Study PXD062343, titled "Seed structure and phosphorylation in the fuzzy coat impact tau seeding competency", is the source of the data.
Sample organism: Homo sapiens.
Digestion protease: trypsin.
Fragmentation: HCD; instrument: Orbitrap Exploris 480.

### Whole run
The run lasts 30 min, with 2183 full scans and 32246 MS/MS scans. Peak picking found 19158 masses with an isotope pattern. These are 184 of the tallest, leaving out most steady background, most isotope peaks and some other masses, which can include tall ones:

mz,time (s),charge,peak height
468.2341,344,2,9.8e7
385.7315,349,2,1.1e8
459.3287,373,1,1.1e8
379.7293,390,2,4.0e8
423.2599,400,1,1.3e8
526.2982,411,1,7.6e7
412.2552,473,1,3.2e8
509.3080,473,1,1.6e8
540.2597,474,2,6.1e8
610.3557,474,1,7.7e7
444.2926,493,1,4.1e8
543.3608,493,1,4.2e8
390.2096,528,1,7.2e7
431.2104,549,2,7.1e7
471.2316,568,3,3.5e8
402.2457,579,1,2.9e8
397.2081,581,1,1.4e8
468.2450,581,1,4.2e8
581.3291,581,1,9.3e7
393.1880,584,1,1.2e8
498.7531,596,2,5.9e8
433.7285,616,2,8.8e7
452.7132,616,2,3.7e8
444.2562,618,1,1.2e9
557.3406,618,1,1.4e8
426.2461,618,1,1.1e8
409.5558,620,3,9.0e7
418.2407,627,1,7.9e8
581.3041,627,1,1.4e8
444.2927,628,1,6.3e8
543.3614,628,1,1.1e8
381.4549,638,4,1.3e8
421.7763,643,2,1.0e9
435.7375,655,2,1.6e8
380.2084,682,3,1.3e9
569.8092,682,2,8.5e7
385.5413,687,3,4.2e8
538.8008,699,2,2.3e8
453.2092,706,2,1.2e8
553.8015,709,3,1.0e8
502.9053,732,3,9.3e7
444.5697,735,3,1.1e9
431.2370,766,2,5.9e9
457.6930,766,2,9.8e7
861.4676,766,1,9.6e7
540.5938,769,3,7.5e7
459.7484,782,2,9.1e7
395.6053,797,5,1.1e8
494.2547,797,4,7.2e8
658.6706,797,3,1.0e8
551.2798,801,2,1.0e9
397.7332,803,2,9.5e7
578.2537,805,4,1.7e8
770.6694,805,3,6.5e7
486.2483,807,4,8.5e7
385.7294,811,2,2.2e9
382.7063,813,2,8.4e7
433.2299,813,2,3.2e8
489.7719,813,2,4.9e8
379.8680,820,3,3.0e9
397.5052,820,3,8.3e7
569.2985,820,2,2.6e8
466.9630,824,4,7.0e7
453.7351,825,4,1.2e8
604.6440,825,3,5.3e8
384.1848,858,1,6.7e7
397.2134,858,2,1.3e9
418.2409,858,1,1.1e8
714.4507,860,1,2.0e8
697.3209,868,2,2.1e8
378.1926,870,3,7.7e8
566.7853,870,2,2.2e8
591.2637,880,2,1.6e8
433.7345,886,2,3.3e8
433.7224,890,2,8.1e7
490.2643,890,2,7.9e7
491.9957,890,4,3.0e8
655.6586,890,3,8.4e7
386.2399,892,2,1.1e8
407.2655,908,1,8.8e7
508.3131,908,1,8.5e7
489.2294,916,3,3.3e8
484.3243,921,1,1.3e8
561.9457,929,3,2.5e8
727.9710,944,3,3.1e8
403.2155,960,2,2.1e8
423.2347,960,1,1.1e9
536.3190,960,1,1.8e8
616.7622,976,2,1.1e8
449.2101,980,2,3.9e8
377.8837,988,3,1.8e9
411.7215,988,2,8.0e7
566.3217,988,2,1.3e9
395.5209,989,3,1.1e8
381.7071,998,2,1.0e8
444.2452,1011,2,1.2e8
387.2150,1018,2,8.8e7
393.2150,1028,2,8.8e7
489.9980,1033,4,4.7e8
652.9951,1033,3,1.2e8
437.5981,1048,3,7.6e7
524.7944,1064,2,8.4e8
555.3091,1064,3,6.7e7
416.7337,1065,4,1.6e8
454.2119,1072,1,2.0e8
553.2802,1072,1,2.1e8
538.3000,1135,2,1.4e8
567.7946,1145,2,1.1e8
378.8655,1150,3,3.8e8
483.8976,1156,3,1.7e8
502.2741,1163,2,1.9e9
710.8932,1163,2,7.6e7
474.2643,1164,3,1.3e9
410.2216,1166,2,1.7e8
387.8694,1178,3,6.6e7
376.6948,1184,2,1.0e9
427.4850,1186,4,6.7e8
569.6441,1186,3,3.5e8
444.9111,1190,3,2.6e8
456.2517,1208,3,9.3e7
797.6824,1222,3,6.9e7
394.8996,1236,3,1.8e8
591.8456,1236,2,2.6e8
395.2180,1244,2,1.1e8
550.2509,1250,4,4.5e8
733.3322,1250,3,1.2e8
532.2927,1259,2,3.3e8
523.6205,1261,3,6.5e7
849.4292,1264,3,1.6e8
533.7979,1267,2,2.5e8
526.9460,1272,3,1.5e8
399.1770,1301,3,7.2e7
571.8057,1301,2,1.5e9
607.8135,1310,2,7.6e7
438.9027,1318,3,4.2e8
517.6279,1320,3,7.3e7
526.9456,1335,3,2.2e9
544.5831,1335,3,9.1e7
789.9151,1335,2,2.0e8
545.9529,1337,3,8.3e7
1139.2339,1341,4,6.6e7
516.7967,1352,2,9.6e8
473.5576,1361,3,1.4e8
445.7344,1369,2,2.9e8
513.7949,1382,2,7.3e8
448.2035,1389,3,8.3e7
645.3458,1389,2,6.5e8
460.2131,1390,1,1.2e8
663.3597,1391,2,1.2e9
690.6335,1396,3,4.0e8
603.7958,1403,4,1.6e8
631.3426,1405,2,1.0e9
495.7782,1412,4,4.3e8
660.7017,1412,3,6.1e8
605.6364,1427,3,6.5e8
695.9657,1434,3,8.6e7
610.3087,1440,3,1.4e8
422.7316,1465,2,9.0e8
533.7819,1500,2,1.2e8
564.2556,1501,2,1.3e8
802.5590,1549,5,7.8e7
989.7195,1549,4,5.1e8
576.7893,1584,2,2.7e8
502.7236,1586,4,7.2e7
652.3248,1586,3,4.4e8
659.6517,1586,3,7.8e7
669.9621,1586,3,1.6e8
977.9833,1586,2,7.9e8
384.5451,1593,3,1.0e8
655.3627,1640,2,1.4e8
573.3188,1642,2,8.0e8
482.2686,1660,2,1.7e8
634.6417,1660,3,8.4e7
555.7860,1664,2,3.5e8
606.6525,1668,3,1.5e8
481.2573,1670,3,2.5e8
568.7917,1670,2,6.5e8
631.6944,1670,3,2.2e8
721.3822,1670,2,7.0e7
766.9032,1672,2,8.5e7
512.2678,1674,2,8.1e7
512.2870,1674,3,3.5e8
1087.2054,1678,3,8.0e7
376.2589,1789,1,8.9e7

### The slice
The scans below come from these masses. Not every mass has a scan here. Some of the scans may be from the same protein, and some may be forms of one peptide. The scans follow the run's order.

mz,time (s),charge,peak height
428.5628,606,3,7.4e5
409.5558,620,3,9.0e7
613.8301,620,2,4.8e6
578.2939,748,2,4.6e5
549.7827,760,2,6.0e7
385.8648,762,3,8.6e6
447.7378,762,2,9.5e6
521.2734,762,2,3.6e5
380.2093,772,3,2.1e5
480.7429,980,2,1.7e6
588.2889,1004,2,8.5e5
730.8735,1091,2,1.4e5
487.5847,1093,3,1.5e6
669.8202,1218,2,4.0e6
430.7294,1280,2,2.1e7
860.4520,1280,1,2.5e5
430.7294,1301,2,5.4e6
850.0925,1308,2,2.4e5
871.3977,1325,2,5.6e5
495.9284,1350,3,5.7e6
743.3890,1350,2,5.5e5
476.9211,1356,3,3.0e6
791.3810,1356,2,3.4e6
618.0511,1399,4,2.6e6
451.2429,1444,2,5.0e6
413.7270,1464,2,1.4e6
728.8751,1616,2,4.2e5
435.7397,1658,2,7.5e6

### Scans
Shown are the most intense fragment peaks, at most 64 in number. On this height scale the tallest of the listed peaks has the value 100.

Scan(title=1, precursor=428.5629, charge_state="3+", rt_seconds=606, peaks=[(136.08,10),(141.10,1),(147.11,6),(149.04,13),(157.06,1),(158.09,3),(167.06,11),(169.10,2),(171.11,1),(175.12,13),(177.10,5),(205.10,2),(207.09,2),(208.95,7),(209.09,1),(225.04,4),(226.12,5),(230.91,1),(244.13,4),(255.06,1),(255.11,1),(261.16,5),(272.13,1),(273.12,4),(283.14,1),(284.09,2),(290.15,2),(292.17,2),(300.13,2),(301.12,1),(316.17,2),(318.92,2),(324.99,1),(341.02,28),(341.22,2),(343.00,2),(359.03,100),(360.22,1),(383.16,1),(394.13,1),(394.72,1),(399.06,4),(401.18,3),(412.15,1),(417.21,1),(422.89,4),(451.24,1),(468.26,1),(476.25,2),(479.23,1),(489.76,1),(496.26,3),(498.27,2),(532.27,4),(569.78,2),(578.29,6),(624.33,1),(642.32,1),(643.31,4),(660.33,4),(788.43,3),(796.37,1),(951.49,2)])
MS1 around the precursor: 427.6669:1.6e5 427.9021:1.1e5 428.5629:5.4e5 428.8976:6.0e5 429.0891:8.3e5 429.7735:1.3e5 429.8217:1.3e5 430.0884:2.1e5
What it could be:
1. KGFYKQD[Carbamidomethyl]VNK	0.90
Source protein: Mitogen-activated protein kinase 13 (MAPK13, O15264)
Ion assignments:
- Y immonium, 136.08
- y1, 147.11
- b3-H2O++, 158.09
- b2-NH3, 169.10
- y2-NH3, 244.13
- y2, 261.16
- b3-NH3, 316.17
- y3, 360.22
- y6++, 394.72
- parent-NH3+++, 422.89
- a4, 468.26
- y7++, 476.25
- b4-NH3, 479.23
- b4, 496.26
- y4, 532.27
- y9-NH3++, 569.78
- y9++, 578.29
- y5-H2O, 642.32
- y5-NH3, 643.31
- y5, 660.33
- y6, 788.43
- y7, 951.49

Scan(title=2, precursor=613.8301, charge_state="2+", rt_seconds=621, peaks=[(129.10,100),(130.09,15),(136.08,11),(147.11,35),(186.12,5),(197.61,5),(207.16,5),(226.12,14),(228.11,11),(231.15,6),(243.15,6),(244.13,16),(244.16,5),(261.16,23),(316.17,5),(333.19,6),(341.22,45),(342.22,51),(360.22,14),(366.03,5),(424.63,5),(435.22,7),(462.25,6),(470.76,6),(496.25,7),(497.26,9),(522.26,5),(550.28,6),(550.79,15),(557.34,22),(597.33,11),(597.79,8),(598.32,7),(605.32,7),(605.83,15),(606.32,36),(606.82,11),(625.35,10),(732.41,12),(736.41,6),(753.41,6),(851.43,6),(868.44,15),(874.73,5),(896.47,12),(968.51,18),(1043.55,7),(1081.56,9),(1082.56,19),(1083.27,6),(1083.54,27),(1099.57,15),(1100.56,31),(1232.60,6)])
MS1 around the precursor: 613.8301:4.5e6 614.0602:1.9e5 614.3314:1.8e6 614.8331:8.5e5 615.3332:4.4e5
Against scan 1, this peptide measures about 57.02 Da lighter. Shared peaks include scan 1's b4, y1, y2 and y3.
What it could be:
1. KGFYKQDVNK	0.99
Source protein: Mitogen-activated protein kinase 13 (MAPK13, O15264)
Ion assignments:
- y1-H2O, 129.10
- y1-NH3, 130.09
- Y immonium, 136.08
- y1, 147.11
- b2, 186.12
- y2-H2O, 243.15
- y2-NH3, 244.13
- y2, 261.16
- b3-NH3, 316.17
- b3, 333.19
- y3, 360.22
- b4, 496.25
- parent-NH3++, 605.32

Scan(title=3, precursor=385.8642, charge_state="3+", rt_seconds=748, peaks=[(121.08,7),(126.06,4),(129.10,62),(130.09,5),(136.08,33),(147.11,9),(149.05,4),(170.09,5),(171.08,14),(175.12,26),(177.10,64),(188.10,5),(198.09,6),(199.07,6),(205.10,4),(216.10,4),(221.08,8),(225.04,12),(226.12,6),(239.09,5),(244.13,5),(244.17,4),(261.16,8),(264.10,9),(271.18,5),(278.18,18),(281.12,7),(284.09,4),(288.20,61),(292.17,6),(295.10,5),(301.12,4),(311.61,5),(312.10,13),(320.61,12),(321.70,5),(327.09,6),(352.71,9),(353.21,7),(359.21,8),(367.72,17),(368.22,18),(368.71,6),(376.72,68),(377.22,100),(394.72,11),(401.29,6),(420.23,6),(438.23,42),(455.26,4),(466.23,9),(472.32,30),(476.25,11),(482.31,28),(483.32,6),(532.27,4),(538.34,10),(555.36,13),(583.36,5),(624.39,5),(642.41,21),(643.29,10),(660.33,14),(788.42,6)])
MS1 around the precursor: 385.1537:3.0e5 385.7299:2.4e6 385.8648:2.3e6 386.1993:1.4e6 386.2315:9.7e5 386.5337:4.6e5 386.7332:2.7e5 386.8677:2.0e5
Relative to scan 1, the neutral mass is about 128.10 Da lighter. Recurring here: that scan's y1, y2, y4, y5, y6, y6++ and y7++.
What it could be:
1. GFYKQD[Carbamidomethyl]VNK	0.75
Source protein: Mitogen-activated protein kinase 13 (MAPK13, O15264), if the peptide is right
Ion assignments:
- y1-H2O, 129.10
- y1-NH3, 130.09
- Y immonium, 136.08
- y1, 147.11
- a2, 177.10
- b2, 205.10
- y2-NH3, 244.13
- y2, 261.16
- y6++, 394.72
- y7++, 476.25
- y4, 532.27
- y5, 660.33
- y6, 788.42

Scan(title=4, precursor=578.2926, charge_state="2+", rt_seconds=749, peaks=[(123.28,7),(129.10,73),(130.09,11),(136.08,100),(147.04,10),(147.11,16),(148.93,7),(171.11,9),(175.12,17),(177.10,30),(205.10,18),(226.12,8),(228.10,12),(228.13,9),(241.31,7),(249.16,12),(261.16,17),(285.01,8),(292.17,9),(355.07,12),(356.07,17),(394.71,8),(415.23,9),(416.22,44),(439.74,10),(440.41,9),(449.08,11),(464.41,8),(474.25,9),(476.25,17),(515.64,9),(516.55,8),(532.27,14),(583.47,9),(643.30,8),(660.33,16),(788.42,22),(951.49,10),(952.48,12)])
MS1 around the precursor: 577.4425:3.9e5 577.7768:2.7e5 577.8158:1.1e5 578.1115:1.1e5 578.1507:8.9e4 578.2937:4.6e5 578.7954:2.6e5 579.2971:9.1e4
Against scan 1, the neutral mass is about 128.10 Da lighter. The peaks in common include that scan's y1, y2, y4, y5, y6, y6++, y7 and y7++.
What it could be:
1. GFYKQD[Carbamidomethyl]VNK	0.70
Source protein: Mitogen-activated protein kinase 13 (MAPK13, O15264), if the peptide is right
Ion assignments:
- y1-H2O, 129.10
- y1-NH3, 130.09
- Y immonium, 136.08
- y1, 147.11
- a2, 177.10
- b2, 205.10
- y2, 261.16
- YK internal, 292.17
- y6++, 394.71
- y7++, 476.25
- y4, 532.27
- y5-NH3, 643.30
- y5, 660.33
- y6, 788.42
- y7, 951.49

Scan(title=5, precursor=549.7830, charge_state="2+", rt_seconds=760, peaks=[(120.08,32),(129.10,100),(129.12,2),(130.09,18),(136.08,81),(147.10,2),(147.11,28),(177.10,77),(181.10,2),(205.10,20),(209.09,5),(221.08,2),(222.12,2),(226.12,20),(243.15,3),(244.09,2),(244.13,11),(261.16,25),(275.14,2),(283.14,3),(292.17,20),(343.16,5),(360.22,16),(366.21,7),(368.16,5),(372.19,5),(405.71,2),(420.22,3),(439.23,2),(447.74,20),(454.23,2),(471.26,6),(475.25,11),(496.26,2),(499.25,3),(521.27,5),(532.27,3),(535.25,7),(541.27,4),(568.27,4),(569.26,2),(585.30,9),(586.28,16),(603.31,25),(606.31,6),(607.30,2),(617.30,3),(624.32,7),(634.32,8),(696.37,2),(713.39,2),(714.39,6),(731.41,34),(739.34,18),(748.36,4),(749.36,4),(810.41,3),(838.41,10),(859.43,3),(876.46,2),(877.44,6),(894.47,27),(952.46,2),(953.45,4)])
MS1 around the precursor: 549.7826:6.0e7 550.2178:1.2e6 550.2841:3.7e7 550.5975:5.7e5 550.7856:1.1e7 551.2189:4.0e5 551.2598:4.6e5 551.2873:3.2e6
Compared with scan 2, this peptide measures about 128.09 Da lighter. Shared peaks include that scan's y1, y2 and y3. Shifted by that mass: scan 2's b3 to 205.10 (b2 here), b4 to 368.16 (b3 here).
What it could be:
1. GFYKQDVNK	0.99
Source protein: Mitogen-activated protein kinase 13 (MAPK13, O15264)
Ion assignments:
- F immonium, 120.08
- y1-H2O, 129.10
- y1-NH3, 130.09
- Y immonium, 136.08
- y1, 147.11
- a2, 177.10
- b2, 205.10
- y2-H2O, 243.15
- QD internal, 244.09
- y2-NH3, 244.13
- y2, 261.16
- YK internal, 292.17
- y3, 360.22
- y6++, 366.21
- b3, 368.16
- KQD internal, 372.19
- YKQ internal, 420.22
- FYK internal, 439.23
- y7++, 447.74
- KQDV internal, 471.26
- y4, 475.25
- b4, 496.26
- y8++, 521.27
- YKQD internal, 535.25
- parent-NH3++, 541.27
- y5-H2O, 585.30
- y5-NH3, 586.28
- y5, 603.31
- b5, 624.32
- y6-H2O, 713.39
- y6, 731.41
- b6, 739.34
- a7, 810.41
- b7, 838.41
- y7-H2O, 876.46
- y7-NH3, 877.44
- y7, 894.47

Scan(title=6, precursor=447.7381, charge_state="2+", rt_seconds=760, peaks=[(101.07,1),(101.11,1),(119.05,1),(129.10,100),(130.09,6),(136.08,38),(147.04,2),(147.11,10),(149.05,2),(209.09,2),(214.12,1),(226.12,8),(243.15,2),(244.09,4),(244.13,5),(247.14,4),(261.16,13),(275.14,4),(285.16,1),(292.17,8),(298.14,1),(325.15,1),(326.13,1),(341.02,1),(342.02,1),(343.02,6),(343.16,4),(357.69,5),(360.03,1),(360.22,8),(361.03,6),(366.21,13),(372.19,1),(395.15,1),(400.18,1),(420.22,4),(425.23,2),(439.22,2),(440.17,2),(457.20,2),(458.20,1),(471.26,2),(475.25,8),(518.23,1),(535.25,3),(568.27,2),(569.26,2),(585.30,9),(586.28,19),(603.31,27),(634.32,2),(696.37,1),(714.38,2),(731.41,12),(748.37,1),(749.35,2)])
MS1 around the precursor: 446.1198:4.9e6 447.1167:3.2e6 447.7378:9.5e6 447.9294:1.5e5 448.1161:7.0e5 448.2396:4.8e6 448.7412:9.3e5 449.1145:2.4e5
Compared with scan 5, this peptide measures about 204.09 Da lighter. Recurring here: scan 5's y1, y2, y3, y4, y5, y6 and y6++. Shifted by that mass: scan 5's b4 to 292.17 (b2 here), b5 to 420.22 (b3 here), b6 to 535.25 (b4 here), b7 to 634.32 (b5 here).
What it could be:
1. YKQDVNK	0.99
Source protein: Mitogen-activated protein kinase 13 (MAPK13, O15264)
Ion assignments:
- Q immonium, 101.07
- K immonium, 101.11
- y1-H2O, 129.10
- y1-NH3, 130.09
- Y immonium, 136.08
- y1, 147.11
- VN internal, 214.12
- y2-H2O, 243.15
- QD internal, 244.09
- y2-NH3, 244.13
- y2, 261.16
- b2-NH3, 275.14
- b2, 292.17
- y6-NH3++, 357.69
- y3, 360.22
- y6++, 366.21
- KQD internal, 372.19
- b3, 420.22
- parent-NH3++, 439.22
- QDVN internal, 457.20
- KQDV internal, 471.26
- y4, 475.25
- b4, 535.25
- y5-H2O, 585.30
- y5-NH3, 586.28
- y5, 603.31
- b5, 634.32
- y6-NH3, 714.38
- y6, 731.41
- b6, 748.37

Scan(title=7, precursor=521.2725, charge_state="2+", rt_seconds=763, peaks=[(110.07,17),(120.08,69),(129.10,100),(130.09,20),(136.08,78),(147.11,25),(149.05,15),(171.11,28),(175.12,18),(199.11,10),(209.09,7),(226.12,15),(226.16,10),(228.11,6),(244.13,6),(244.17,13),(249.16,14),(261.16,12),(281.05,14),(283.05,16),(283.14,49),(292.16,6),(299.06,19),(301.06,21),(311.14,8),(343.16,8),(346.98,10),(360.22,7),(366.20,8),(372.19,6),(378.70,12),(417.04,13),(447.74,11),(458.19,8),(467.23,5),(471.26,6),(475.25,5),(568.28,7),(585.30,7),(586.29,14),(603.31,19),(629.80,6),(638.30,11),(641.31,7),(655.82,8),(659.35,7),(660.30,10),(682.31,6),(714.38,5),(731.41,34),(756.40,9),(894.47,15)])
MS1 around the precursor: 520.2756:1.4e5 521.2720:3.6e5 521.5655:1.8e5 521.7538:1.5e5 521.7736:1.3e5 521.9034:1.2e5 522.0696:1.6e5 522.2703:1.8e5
Relative to scan 5, this peptide measures about 57.02 Da lighter. The peaks in common include that scan's y2, y3, y4, y5, y6, y6++, y7 and y7++. Moved by the same mass: that scan's b3 to 311.14 (b2 here), b6 to 682.31 (b5 here).
What it could be:
1. FYKQDVNK	0.99
Source protein: Mitogen-activated protein kinase 13 (MAPK13, O15264)
Ion assignments:
- F immonium, 120.08
- y1-H2O, 129.10
- y1-NH3, 130.09
- Y immonium, 136.08
- y1, 147.11
- y2-NH3, 244.13
- y2, 261.16
- a2, 283.14
- YK internal, 292.16
- b2, 311.14
- y3, 360.22
- y6++, 366.20
- y7++, 447.74
- y4, 475.25
- y5-H2O, 585.30
- y5-NH3, 586.29
- y5, 603.31
- b5, 682.31
- y6-NH3, 714.38
- y6, 731.41
- y7, 894.47

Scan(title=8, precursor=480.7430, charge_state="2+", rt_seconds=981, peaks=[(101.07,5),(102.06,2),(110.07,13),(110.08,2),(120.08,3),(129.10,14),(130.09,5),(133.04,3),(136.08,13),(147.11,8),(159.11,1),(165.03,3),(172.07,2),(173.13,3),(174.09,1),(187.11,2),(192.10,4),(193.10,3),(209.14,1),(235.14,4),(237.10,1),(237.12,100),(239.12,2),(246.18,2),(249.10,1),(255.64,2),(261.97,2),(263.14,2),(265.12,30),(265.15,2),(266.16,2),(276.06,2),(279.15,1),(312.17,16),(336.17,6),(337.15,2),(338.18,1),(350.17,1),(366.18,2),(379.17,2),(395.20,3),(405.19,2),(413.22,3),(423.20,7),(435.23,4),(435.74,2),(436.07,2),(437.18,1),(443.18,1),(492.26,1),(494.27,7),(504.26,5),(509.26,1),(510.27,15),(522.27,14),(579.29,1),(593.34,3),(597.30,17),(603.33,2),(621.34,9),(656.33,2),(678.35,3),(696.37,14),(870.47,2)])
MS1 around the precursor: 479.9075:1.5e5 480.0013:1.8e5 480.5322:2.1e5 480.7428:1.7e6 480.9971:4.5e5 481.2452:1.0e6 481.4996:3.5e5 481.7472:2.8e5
What it could be:
1. TYVSPTHVG	0.99
Source protein: Mitogen-activated protein kinase 13 (MAPK13, O15264)
Ion assignments:
- H immonium, 110.07
- Y immonium, 136.08
- VS-CO internal, 159.11
- VS internal, 187.11
- YV-CO internal, 235.14
- a2, 237.12
- y5++, 255.64
- YV internal, 263.14
- b2, 265.12
- y3, 312.17
- PTH internal, 336.17
- THV internal, 338.18
- YVS internal, 350.17
- y4-H2O, 395.20
- y4, 413.22
- SPTH internal, 423.20
- PTHV internal, 435.23
- y5, 510.27
- y6-H2O, 579.29
- y6, 597.30
- y7-H2O, 678.35
- y7, 696.37

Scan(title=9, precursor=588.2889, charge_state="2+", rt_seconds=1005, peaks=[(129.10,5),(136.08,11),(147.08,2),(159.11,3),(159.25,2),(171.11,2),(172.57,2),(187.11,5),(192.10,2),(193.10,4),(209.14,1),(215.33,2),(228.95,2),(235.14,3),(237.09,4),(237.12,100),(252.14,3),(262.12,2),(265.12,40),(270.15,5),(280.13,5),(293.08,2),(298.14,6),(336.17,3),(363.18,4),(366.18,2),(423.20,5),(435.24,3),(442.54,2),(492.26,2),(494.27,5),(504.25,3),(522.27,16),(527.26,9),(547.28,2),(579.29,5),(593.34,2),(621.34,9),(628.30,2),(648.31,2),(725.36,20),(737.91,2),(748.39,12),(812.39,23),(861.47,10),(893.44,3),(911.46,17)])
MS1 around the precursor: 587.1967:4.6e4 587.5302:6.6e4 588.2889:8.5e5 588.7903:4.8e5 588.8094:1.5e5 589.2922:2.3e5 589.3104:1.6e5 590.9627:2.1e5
Compared with scan 8, this peptide measures about 215.09 Da heavier. The peaks in common include scan 8's b2. Moved by the same mass, divided by the ion's charge: that scan's y3 to 527.26 (y6 here), y4 to 628.30 (y7 here), y5 to 725.36 (y8 here), y5++ to 363.18 (y8++ here), y6 to 812.39 (y9 here).
What it could be:
1. TYVSPTHVGSGA	0.99
Source protein: Mitogen-activated protein kinase 13 (MAPK13, O15264)
Ion assignments:
- Y immonium, 136.08
- y2, 147.08
- VS-CO internal, 159.11
- VS internal, 187.11
- a2, 237.12
- b2, 265.12
- PTH internal, 336.17
- y8++, 363.18
- SPTH internal, 423.20
- PTHV internal, 435.24
- PTHVG internal, 492.26
- y6, 527.26
- PTHVGS internal, 579.29
- y7, 628.30
- y8, 725.36
- y9, 812.39
- y10-H2O, 893.44
- y10, 911.46

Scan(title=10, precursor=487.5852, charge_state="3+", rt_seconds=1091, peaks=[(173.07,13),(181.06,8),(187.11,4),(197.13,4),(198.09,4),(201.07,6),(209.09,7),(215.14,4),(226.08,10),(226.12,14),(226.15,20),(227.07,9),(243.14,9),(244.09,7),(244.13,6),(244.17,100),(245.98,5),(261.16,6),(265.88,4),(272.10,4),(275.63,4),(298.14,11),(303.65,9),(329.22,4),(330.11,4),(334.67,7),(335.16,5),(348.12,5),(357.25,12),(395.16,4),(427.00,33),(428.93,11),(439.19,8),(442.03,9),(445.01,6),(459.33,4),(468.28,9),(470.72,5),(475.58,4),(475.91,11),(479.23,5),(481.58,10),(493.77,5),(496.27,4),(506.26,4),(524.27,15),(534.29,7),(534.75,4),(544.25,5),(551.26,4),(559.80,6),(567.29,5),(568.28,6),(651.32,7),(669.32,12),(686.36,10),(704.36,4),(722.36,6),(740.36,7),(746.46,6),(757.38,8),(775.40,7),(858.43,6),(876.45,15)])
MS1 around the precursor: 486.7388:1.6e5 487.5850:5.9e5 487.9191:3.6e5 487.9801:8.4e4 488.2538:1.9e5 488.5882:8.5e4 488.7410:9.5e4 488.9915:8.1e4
What it could be:
1. QDVNKTAW[Dioxidation]ELPK	0.90
Source protein: Mitogen-activated protein kinase 13 (MAPK13, O15264)
Ion assignments:
- b2-H2O, 226.08
- y2-H2O, 226.15
- b2-NH3, 227.07
- NK internal, 243.14
- b2, 244.09
- y2, 244.17
- W[Dioxidation]E-H2O internal, 330.11
- b6-H2O++, 334.67
- b6-NH3++, 335.16
- W[Dioxidation]E internal, 348.12
- y3, 357.25
- b4-H2O, 439.19
- y4-H2O, 468.28
- b8-H2O++, 479.23
- parent-H2O+++, 481.58
- y8-H2O++, 493.77
- y9++, 559.80
- b5-H2O, 567.29
- b5-NH3, 568.28
- b6-NH3, 669.32
- y5, 704.36
- b7-NH3, 740.36
- b7, 757.38
- y6, 775.40
- y7-H2O, 858.43
- y7, 876.45

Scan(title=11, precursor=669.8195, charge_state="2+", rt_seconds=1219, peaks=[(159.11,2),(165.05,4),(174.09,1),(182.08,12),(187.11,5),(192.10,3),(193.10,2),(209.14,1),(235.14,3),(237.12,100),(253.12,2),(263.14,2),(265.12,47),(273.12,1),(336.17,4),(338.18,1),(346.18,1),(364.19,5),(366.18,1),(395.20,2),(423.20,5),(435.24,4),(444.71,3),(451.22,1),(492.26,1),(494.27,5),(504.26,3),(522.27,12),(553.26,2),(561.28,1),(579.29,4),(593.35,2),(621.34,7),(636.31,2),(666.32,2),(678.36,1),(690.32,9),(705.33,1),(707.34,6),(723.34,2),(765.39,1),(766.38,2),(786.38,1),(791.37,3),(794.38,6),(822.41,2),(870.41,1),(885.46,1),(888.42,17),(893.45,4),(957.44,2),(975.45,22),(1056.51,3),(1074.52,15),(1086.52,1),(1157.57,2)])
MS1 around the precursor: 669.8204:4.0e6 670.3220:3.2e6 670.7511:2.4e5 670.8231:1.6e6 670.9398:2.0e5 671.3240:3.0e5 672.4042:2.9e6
Against scan 9, the neutral mass is about 163.06 Da heavier. Recurring here: that scan's b2. Moved by the same mass, divided by the ion's charge: scan 9's y6 to 690.32 (y7 here), y7 to 791.37 (y8 here), y8 to 888.42 (y9 here), y8++ to 444.71 (y9++ here), y9 to 975.45 (y10 here).
What it could be:
1. TYVSPTHVGSGAY	0.99
Source protein: Mitogen-activated protein kinase 13 (MAPK13, O15264)
Ion assignments:
- VS-CO internal, 159.11
- y1, 182.08
- VS internal, 187.11
- YV-CO internal, 235.14
- a2, 237.12
- y2, 253.12
- YV internal, 263.14
- b2, 265.12
- GSGA internal, 273.12
- PTH internal, 336.17
- THV internal, 338.18
- b3-H2O, 346.18
- b3, 364.19
- THVG internal, 395.20
- SPTH internal, 423.20
- PTHV internal, 435.24
- y9++, 444.71
- b4, 451.22
- PTHVG internal, 492.26
- y6, 553.26
- PTHVGS internal, 579.29
- y7, 690.32
- b7, 786.38
- y8, 791.37
- y9-H2O, 870.41
- y9, 888.42
- y10-H2O, 957.44
- y10, 975.45
- y11-H2O, 1056.51
- y11, 1074.52
- b11, 1086.52
- b12, 1157.57

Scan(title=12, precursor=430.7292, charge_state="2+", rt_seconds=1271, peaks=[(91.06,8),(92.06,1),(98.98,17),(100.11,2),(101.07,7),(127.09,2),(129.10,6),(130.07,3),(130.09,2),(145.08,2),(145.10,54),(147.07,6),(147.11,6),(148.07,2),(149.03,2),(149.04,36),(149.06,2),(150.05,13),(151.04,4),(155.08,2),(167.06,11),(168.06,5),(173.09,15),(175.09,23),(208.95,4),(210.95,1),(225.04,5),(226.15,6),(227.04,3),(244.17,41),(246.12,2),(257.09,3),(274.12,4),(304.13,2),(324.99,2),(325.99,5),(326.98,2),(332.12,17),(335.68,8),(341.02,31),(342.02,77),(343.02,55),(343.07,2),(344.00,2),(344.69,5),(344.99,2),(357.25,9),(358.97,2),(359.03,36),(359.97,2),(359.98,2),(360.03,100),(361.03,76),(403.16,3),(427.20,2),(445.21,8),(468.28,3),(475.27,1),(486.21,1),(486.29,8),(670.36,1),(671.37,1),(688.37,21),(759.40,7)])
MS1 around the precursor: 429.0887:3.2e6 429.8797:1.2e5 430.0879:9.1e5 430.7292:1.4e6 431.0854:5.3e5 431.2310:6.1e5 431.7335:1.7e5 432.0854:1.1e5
What it could be:
1. TAW[Oxidation]ELPK	0.90
Source protein: Mitogen-activated protein kinase 13 (MAPK13, O15264)
Ion assignments:
- y1-H2O, 129.10
- y1-NH3, 130.09
- a2, 145.10
- y1, 147.11
- b2-H2O, 155.08
- b2, 173.09
- y2-H2O, 226.15
- y2, 244.17
- y5-H2O++, 335.68
- y5++, 344.69
- y3, 357.25
- AW[Oxidation]E internal, 403.16
- W[Oxidation]EL-H2O internal, 427.20
- W[Oxidation]EL internal, 445.21
- y4-H2O, 468.28
- y4, 486.29
- y5-H2O, 670.36
- y5, 688.37
- y6, 759.40

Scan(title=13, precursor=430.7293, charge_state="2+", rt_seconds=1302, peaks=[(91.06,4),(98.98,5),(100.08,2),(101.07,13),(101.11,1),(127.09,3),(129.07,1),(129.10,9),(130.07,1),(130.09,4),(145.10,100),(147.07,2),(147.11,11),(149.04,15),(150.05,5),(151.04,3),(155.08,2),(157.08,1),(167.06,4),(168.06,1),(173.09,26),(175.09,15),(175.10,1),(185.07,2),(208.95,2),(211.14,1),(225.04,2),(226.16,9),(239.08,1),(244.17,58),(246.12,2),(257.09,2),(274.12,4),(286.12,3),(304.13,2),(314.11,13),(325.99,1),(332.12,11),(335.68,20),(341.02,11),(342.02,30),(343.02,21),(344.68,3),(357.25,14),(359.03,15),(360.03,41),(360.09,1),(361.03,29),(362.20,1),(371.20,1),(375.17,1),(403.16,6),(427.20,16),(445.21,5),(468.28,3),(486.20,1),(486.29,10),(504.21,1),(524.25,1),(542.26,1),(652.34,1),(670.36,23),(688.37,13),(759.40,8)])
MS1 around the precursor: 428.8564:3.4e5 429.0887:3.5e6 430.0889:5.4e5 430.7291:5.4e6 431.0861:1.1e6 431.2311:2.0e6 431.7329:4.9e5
Same precursor as scan 12. Shared peaks include scan 12's b2, y1, y2, y3, y4, y5, y5++ and y6.
What it could be:
1. TAW[Oxidation]ELPK	0.90
Source protein: Mitogen-activated protein kinase 13 (MAPK13, O15264)
Ion assignments:
- K immonium, 101.11
- y1-H2O, 129.10
- y1-NH3, 130.09
- a2, 145.10
- y1, 147.11
- b2-H2O, 155.08
- b2, 173.09
- LP internal, 211.14
- y2-H2O, 226.16
- y2, 244.17
- AW[Oxidation]-CO internal, 246.12
- AW[Oxidation] internal, 274.12
- W[Oxidation]E-CO internal, 304.13
- W[Oxidation]E-H2O internal, 314.11
- W[Oxidation]E internal, 332.12
- y5-H2O++, 335.68
- y5++, 344.68
- y3, 357.25
- y6-H2O++, 371.20
- b3, 375.17
- AW[Oxidation]E internal, 403.16
- W[Oxidation]EL-H2O internal, 427.20
- W[Oxidation]EL internal, 445.21
- y4-H2O, 468.28
- b4-H2O, 486.20
- y4, 486.29
- b4, 504.21
- W[Oxidation]ELP internal, 542.26
- y5-H2O, 670.36
- y5, 688.37
- y6, 759.40

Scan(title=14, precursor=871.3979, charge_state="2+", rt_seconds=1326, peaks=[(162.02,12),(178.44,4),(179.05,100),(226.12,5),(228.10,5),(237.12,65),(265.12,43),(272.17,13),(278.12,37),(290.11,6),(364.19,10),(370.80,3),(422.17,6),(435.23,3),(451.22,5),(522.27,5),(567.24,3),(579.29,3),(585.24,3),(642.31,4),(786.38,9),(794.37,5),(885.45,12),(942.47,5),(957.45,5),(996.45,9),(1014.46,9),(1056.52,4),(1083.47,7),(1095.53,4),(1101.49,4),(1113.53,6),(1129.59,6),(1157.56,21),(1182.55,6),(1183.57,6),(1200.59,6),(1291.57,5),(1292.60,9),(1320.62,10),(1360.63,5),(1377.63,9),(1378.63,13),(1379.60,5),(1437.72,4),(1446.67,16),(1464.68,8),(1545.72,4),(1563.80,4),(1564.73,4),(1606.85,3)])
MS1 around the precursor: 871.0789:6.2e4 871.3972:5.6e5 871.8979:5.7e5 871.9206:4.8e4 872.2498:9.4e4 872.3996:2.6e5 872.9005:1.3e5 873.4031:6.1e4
Relative to scan 11, the neutral mass is about 403.16 Da heavier. Shared peaks include that scan's b2, b3, b4, b7 and b12. Moved by the same mass: scan 11's y1 to 585.24 (y5 here), y9 to 1291.57 (y13 here).
What it could be:
1. TYVSPTHVGSGAYGSVC[Carbamidomethyl]	0.99
Source protein: Mitogen-activated protein kinase 13 (MAPK13, O15264)
Ion assignments:
- y1, 179.05
- a2, 237.12
- b2, 265.12
- y2, 278.12
- b3, 364.19
- y4, 422.17
- PTHV internal, 435.23
- b4, 451.22
- b12++, 579.29
- y5, 585.24
- b7, 786.38
- b8, 885.45
- b9, 942.47
- b12, 1157.56
- y13, 1291.57
- b13, 1320.62
- b14, 1377.63
- b14 13C, 1378.63
- b15-H2O, 1446.67
- b15, 1464.68
- b16-H2O, 1545.72

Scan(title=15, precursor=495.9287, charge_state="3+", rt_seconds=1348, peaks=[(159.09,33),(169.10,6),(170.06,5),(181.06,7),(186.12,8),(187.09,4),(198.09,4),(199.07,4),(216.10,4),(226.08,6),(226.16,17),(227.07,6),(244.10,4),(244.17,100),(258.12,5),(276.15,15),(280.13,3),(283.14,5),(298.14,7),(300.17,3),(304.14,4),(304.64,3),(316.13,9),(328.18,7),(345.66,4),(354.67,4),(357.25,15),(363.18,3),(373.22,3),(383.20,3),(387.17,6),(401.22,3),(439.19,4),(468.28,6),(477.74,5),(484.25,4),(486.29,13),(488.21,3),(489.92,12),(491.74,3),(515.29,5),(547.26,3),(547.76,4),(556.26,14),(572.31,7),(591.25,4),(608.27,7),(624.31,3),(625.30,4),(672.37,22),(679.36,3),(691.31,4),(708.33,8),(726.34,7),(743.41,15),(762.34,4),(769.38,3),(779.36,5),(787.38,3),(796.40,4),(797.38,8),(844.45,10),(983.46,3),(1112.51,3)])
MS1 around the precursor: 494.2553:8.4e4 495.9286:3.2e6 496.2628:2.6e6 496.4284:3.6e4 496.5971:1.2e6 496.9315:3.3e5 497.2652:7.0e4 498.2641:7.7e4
Relative to scan 10, the neutral mass is about 25.03 Da heavier. Recurring here: scan 10's b2, y2 and y3. Moved by the same mass, divided by the ion's charge: scan 10's y9++ to 572.31.
What it could be:
1. QDVNK[Carbamidomethyl]TAWELPK	0.90
Source protein: Mitogen-activated protein kinase 13 (MAPK13, O15264)
Ion assignments:
- W immonium, 159.09
- a2, 216.10
- b2-H2O, 226.08
- y2-H2O, 226.16
- b2-NH3, 227.07
- b2, 244.10
- y2, 244.17
- AW internal, 258.12
- NK[Carbamidomethyl] internal, 300.17
- WE internal, 316.13
- y5-NH3++, 328.18
- y3, 357.25
- b6-H2O++, 363.18
- NK[Carbamidomethyl]T-H2O internal, 383.20
- AWE internal, 387.17
- NK[Carbamidomethyl]T internal, 401.22
- b4-H2O, 439.19
- y4-H2O, 468.28
- y4, 486.29
- TAWE internal, 488.21
- parent-H2O+++, 489.92
- b8-H2O++, 491.74
- y8++, 515.29
- b9-H2O++, 556.26
- y9++, 572.31
- b5-H2O, 624.31
- b5-NH3, 625.30
- y5, 672.37
- y11++, 679.36
- b6-NH3, 726.34
- y6, 743.41
- b7-H2O, 796.40
- b7-NH3, 797.38
- y7, 844.45
- b8-NH3, 983.46
- b9-NH3, 1112.51

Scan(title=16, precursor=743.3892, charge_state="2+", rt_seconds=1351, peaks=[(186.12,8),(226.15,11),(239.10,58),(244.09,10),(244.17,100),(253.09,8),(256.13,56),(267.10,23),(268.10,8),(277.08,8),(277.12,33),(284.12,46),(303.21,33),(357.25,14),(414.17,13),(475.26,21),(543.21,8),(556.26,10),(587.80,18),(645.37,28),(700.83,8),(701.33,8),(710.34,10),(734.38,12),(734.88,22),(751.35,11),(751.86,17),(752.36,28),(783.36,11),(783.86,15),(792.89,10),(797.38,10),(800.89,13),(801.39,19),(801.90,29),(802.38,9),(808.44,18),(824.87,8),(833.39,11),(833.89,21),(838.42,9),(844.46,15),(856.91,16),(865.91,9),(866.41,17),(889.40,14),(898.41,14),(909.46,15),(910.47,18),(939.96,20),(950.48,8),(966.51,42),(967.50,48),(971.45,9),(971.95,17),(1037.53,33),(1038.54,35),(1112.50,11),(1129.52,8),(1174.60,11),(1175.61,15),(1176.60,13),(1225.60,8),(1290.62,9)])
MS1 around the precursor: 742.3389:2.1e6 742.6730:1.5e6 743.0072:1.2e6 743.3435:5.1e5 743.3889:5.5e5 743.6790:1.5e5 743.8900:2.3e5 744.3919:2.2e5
What it could be:
1. QDVNK[Carbamidomethyl]TAWELPK	0.30
2. [Carbamidomethyl]-QDVNKTAWELPK	0.05
Source protein: Mitogen-activated protein kinase 13 (MAPK13, O15264), if the peptide is right
Ion assignments (best match):
- y2-H2O, 226.15
- b2, 244.09
- y2, 244.17
- y3, 357.25
- b9-H2O++, 556.26
- parent-H2O++, 734.38
- parent-NH3++, 734.88
- b7-NH3, 797.38
- y7, 844.46
- b9-NH3, 1112.50
- b9, 1129.52
- b10-NH3, 1225.60

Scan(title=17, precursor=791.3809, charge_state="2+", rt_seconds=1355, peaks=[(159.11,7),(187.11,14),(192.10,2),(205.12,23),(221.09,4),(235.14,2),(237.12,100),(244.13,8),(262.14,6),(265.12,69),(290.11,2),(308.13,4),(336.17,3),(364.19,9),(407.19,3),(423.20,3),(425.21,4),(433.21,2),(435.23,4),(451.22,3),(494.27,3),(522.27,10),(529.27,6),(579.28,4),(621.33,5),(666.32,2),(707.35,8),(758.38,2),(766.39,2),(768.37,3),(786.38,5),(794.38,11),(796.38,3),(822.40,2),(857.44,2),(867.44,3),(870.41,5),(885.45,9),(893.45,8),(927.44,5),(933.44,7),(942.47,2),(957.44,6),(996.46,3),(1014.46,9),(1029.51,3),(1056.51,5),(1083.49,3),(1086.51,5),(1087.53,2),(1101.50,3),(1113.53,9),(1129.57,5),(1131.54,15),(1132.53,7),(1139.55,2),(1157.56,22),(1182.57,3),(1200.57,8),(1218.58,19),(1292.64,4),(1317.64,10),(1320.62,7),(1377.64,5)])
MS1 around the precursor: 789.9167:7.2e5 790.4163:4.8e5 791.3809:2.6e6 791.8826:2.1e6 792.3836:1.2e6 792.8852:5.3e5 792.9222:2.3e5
Relative to scan 14, the neutral mass is about 160.03 Da lighter. The peaks in common include that scan's b4, b7, b8, b9, b12, b12++, b13 and b14. Shifted by that mass: that scan's y4 to 262.14 (y3 here), y5 to 425.21 (y4 here), y13 to 1131.54 (y12 here).
What it could be:
1. TYVSPTHVGSGAYGSV	0.99
Source protein: Mitogen-activated protein kinase 13 (MAPK13, O15264)
Ion assignments:
- y2-H2O, 187.11
- y2, 205.12
- YG internal, 221.09
- a2, 237.12
- y3-H2O, 244.13
- y3, 262.14
- b2, 265.12
- YGS-H2O internal, 290.11
- YGS internal, 308.13
- PTH internal, 336.17
- b3, 364.19
- y4-H2O, 407.19
- SPTH internal, 423.20
- y4, 425.21
- b4-H2O, 433.21
- PTHV internal, 435.23
- b4, 451.22
- b12++, 579.28
- a7, 758.38
- b7-H2O, 768.37
- b7, 786.38
- y9, 796.38
- b8-H2O, 867.44
- b8, 885.45
- y10, 933.44
- b9, 942.47
- b10, 1029.51
- b11, 1086.51
- y12-H2O, 1113.53
- a12, 1129.57
- y12, 1131.54
- b12-H2O, 1139.55
- b12, 1157.56
- y13-H2O, 1200.57
- y13, 1218.58
- y14, 1317.64
- b13, 1320.62
- b14, 1377.64

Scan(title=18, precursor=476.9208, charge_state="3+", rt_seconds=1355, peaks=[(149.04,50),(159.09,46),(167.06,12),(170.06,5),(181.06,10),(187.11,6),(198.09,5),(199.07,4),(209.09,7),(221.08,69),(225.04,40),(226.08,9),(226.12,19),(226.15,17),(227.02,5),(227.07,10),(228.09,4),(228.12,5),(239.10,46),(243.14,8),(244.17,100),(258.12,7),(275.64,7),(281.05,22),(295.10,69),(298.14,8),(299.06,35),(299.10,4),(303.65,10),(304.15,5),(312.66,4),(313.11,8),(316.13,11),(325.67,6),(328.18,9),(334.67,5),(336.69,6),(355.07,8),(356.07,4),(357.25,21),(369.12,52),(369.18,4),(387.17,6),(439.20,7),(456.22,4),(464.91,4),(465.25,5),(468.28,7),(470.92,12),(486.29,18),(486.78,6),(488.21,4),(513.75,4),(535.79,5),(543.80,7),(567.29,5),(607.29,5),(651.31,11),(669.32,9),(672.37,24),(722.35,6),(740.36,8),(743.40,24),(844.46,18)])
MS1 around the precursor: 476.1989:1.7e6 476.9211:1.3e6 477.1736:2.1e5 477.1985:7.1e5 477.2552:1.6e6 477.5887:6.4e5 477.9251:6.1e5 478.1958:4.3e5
Compared with scan 15, the neutral mass is about 57.02 Da lighter. The peaks in common include scan 15's y2, y3, y4, y5, y6 and y7. Moved by the same mass, divided by the ion's charge: that scan's y8++ to 486.78, y9++ to 543.80.
What it could be:
1. QDVNKTAWELPK	0.99
Source protein: Mitogen-activated protein kinase 13 (MAPK13, O15264)
Ion assignments:
- W immonium, 159.09
- b2-H2O, 226.08
- y2-H2O, 226.15
- b2-NH3, 227.07
- y2, 244.17
- y5-NH3++, 328.18
- b6-H2O++, 334.67
- y5++, 336.69
- y3, 357.25
- b4-H2O, 439.20
- y4-H2O, 468.28
- parent-H2O+++, 470.92
- y4, 486.29
- y8++, 486.78
- y9++, 543.80
- b5-H2O, 567.29
- b6-NH3, 669.32
- y5, 672.37
- b7-NH3, 740.36
- y6, 743.40
- y7, 844.46

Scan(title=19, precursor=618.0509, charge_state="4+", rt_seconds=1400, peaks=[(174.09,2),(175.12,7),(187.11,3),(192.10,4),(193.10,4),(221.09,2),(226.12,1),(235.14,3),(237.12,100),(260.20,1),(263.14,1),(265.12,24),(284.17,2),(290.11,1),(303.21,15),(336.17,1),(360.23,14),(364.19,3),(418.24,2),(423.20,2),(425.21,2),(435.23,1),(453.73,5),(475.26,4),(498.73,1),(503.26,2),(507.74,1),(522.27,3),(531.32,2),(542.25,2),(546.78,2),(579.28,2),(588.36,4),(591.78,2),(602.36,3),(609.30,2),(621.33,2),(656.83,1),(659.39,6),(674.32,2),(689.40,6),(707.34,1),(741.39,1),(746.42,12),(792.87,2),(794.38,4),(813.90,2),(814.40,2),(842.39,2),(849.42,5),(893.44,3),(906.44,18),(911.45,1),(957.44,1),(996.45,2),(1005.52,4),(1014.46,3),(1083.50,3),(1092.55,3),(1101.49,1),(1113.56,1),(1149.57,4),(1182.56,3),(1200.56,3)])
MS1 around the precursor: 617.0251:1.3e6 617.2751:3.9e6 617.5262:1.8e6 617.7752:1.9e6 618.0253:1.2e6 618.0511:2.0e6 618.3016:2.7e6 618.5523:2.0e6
What it could be:
1. TYVSPTHVGSGAYGSVC[Carbamidomethyl]SAID[Carbamidomethyl]KR	0.30
2. TYVSPTHVGSGAYGSVC[Carbamidomethyl]SAIDK[Carbamidomethyl]R	0.30
Source protein: Mitogen-activated protein kinase 13 (MAPK13, O15264), if the peptide is right
Ion assignments (best match):
- y1, 175.12
- VS internal, 187.11
- YG-CO internal, 193.10
- YG internal, 221.09
- a2, 237.12
- b2, 265.12
- y2, 303.21
- PTH internal, 336.17
- b3, 364.19
- SPTH internal, 423.20
- PTHV internal, 435.23
- y7++, 453.73
- y3, 475.26
- y8++, 503.26
- y9++, 546.78
- b12++, 579.28
- y11++, 656.83
- y5, 659.39
- y6, 746.42
- y15++, 792.87
- y7, 906.44
- y8, 1005.52
- y9, 1092.55
- y10, 1149.57

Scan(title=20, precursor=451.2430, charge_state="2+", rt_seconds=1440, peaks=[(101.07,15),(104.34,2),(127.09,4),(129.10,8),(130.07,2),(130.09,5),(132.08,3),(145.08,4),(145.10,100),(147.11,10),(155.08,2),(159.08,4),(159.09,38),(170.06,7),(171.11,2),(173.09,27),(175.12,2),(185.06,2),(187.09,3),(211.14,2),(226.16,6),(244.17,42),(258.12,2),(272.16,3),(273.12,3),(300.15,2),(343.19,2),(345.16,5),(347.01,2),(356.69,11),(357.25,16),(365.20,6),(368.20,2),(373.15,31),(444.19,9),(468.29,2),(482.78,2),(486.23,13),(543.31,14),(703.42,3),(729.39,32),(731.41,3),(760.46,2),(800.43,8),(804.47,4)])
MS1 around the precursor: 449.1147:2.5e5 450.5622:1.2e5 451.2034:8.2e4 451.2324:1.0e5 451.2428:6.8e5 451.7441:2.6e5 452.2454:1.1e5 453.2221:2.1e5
Relative to scan 13, the neutral mass is about 41.03 Da heavier. The peaks in common include that scan's b2, y1, y2 and y3. Moved by the same mass, divided by the ion's charge: scan 13's y5 to 729.39, y5++ to 365.20, y6 to 800.43.
What it could be:
1. TAWE[Carbamidomethyl]LPK	0.90
Source protein: Mitogen-activated protein kinase 13 (MAPK13, O15264)
Ion assignments:
- y1-H2O, 129.10
- y1-NH3, 130.09
- a2, 145.10
- y1, 147.11
- b2-H2O, 155.08
- W immonium, 159.09
- b2, 173.09
- LP internal, 211.14
- y2-H2O, 226.16
- y2, 244.17
- AW internal, 258.12
- y4++, 272.16
- E[Carbamidomethyl]L internal, 300.15
- WE[Carbamidomethyl]-CO internal, 345.16
- y5-NH3++, 356.69
- y3, 357.25
- y5++, 365.20
- WE[Carbamidomethyl] internal, 373.15
- AWE[Carbamidomethyl] internal, 444.19
- WE[Carbamidomethyl]L internal, 486.23
- y4, 543.31
- y5, 729.39
- y6, 800.43

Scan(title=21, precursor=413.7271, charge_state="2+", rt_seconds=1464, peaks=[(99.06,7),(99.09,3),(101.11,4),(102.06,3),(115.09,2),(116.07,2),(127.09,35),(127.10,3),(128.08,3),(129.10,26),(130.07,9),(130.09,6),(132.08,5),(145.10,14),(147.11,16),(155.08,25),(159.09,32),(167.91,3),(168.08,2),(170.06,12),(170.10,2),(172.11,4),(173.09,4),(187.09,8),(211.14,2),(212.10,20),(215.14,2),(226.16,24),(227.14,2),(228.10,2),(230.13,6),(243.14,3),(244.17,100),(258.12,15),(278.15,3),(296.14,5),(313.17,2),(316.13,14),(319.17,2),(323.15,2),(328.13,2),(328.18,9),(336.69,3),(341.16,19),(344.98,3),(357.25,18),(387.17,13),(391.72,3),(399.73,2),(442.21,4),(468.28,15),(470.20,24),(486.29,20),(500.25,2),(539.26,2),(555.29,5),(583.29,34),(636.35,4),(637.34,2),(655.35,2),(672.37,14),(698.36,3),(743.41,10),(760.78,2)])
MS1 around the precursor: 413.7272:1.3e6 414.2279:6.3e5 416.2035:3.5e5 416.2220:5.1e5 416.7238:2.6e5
Compared with scan 20, this peptide measures about 75.03 Da lighter. Recurring here: that scan's y1, y2 and y3.
What it could be:
1. T[Dehydrated]AWELPK	0.90
Source protein: Mitogen-activated protein kinase 13 (MAPK13, O15264)
Ion assignments:
- K immonium, 101.11
- E immonium, 102.06
- a2, 127.09
- y1-H2O, 129.10
- y1-NH3, 130.09
- y1, 147.11
- b2, 155.08
- W immonium, 159.09
- LP internal, 211.14
- EL-CO internal, 215.14
- y2-H2O, 226.16
- y2-NH3, 227.14
- AW-CO internal, 230.13
- EL internal, 243.14
- y2, 244.17
- AW internal, 258.12
- a3, 313.17
- WE internal, 316.13
- b3-H2O, 323.15
- y5-NH3++, 328.18
- y5++, 336.69
- b3, 341.16
- y3, 357.25
- AWE internal, 387.17
- y4-H2O, 468.28
- b4, 470.20
- y4, 486.29
- a5, 555.29
- b5, 583.29
- y5-NH3, 655.35
- y5, 672.37
- y6, 743.41

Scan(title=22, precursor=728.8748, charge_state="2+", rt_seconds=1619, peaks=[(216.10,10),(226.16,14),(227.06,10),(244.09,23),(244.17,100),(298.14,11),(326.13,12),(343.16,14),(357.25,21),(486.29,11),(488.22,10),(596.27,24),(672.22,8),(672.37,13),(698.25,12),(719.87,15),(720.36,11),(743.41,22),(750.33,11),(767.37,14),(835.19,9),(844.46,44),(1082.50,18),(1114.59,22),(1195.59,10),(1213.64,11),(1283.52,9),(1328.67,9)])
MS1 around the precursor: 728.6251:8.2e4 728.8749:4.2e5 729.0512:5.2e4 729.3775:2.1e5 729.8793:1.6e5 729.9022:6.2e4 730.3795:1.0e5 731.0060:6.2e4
Relative to scan 18, the neutral mass is about 27.99 Da heavier. The peaks in common include scan 18's y2, y3, y4, y5, y6 and y7.
What it could be:
1. QDVNK[Formyl]TAWELPK	0.90
Source protein: Mitogen-activated protein kinase 13 (MAPK13, O15264)
Ion assignments:
- a2, 216.10
- y2-H2O, 226.16
- b2-NH3, 227.06
- b2, 244.09
- y2, 244.17
- b3-NH3, 326.13
- b3, 343.16
- y3, 357.25
- y4, 486.29
- TAWE internal, 488.22
- b5-NH3, 596.27
- y5, 672.37
- parent-H2O++, 719.87
- parent-NH3++, 720.36
- y6, 743.41
- b7-H2O, 767.37
- y7, 844.46
- b9-H2O, 1082.50
- y9, 1114.59
- b10-H2O, 1195.59
- y11, 1328.67

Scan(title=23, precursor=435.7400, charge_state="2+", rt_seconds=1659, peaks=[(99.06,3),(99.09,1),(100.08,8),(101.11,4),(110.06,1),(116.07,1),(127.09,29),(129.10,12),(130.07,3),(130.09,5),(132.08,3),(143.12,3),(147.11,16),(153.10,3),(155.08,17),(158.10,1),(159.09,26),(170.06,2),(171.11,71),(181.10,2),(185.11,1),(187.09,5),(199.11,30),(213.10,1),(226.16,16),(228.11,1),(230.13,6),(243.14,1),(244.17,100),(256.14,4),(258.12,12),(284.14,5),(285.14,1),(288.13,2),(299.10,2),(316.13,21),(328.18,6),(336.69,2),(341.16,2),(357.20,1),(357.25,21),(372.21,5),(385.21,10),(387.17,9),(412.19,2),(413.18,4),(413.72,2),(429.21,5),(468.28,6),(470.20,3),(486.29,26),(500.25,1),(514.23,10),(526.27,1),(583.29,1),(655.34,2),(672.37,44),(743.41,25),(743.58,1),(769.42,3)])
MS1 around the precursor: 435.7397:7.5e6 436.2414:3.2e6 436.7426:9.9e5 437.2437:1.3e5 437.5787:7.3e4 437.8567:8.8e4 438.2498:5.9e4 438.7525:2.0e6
Compared with scan 20, the neutral mass is about 31.01 Da lighter. The peaks in common include scan 20's y1, y2 and y3.
What it could be:
1. [Delta:H(2)C(2)]-TAWELPK	0.85
Source protein: Mitogen-activated protein kinase 13 (MAPK13, O15264)
Ion assignments:
- a1, 100.08
- K immonium, 101.11
- y1-H2O, 129.10
- y1-NH3, 130.09
- y1, 147.11
- W immonium, 159.09
- a2, 171.11
- b2-H2O, 181.10
- b2, 199.11
- y2-H2O, 226.16
- AW-CO internal, 230.13
- EL internal, 243.14
- y2, 244.17
- AW internal, 258.12
- WE-CO internal, 288.13
- WE internal, 316.13
- y5-NH3++, 328.18
- y5++, 336.69
- y3, 357.25
- y6++, 372.21
- AWE internal, 387.17
- WEL internal, 429.21
- y4-H2O, 468.28
- y4, 486.29
- AWEL internal, 500.25
- b4, 514.23
- WELP internal, 526.27
- y5-NH3, 655.34
- y5, 672.37
- y6, 743.41

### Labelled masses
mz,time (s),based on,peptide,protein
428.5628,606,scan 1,KGFYKQD[Carbamidomethyl]VNK,MAPK13
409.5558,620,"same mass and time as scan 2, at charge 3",KGFYKQDVNK,MAPK13
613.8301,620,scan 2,KGFYKQDVNK,MAPK13
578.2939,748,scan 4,GFYKQD[Carbamidomethyl]VNK (uncertain),"MAPK13, if the peptide is right"
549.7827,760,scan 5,GFYKQDVNK,MAPK13
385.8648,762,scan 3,GFYKQD[Carbamidomethyl]VNK (uncertain),"MAPK13, if the peptide is right"
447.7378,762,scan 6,YKQDVNK,MAPK13
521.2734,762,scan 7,FYKQDVNK,MAPK13
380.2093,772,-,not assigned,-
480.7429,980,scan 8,TYVSPTHVG,MAPK13
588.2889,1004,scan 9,TYVSPTHVGSGA,MAPK13
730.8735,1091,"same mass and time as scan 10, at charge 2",QDVNKTAW[Dioxidation]ELPK,MAPK13
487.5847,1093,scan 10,QDVNKTAW[Dioxidation]ELPK,MAPK13
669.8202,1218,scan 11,TYVSPTHVGSGAY,MAPK13
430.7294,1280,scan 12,TAW[Oxidation]ELPK,MAPK13
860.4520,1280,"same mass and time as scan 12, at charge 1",TAW[Oxidation]ELPK,MAPK13
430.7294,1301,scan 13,TAW[Oxidation]ELPK,MAPK13
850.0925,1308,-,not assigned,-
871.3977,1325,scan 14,TYVSPTHVGSGAYGSVC[Carbamidomethyl],MAPK13
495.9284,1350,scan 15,QDVNK[Carbamidomethyl]TAWELPK,MAPK13
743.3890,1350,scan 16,QDVNK[Carbamidomethyl]TAWELPK (only a guess),"MAPK13, if the peptide is right"
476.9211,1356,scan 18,QDVNKTAWELPK,MAPK13
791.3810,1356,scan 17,TYVSPTHVGSGAYGSV,MAPK13
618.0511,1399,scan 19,TYVSPTHVGSGAYGSVC[Carbamidomethyl]SAID[Carbamidomethyl]KR (only a guess),"MAPK13, if the peptide is right"
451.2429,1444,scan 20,TAWE[Carbamidomethyl]LPK,MAPK13
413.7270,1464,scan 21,T[Dehydrated]AWELPK,MAPK13
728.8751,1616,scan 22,QDVNK[Formyl]TAWELPK,MAPK13
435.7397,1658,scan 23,[Delta:H(2)C(2)]-TAWELPK,MAPK13

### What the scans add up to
- Scans 1, 2, 5, 6, 7, 8, 9, 10, 11, 12, 13, 14, 15, 17, 18, 20, 21, 22 and 23: 11 peptides of Mitogen-activated protein kinase 13 (MAPK13, O15264). These scans cover residues 7-40 of its 365 residues. Scans 3, 4, 16 and 19 may belong here too.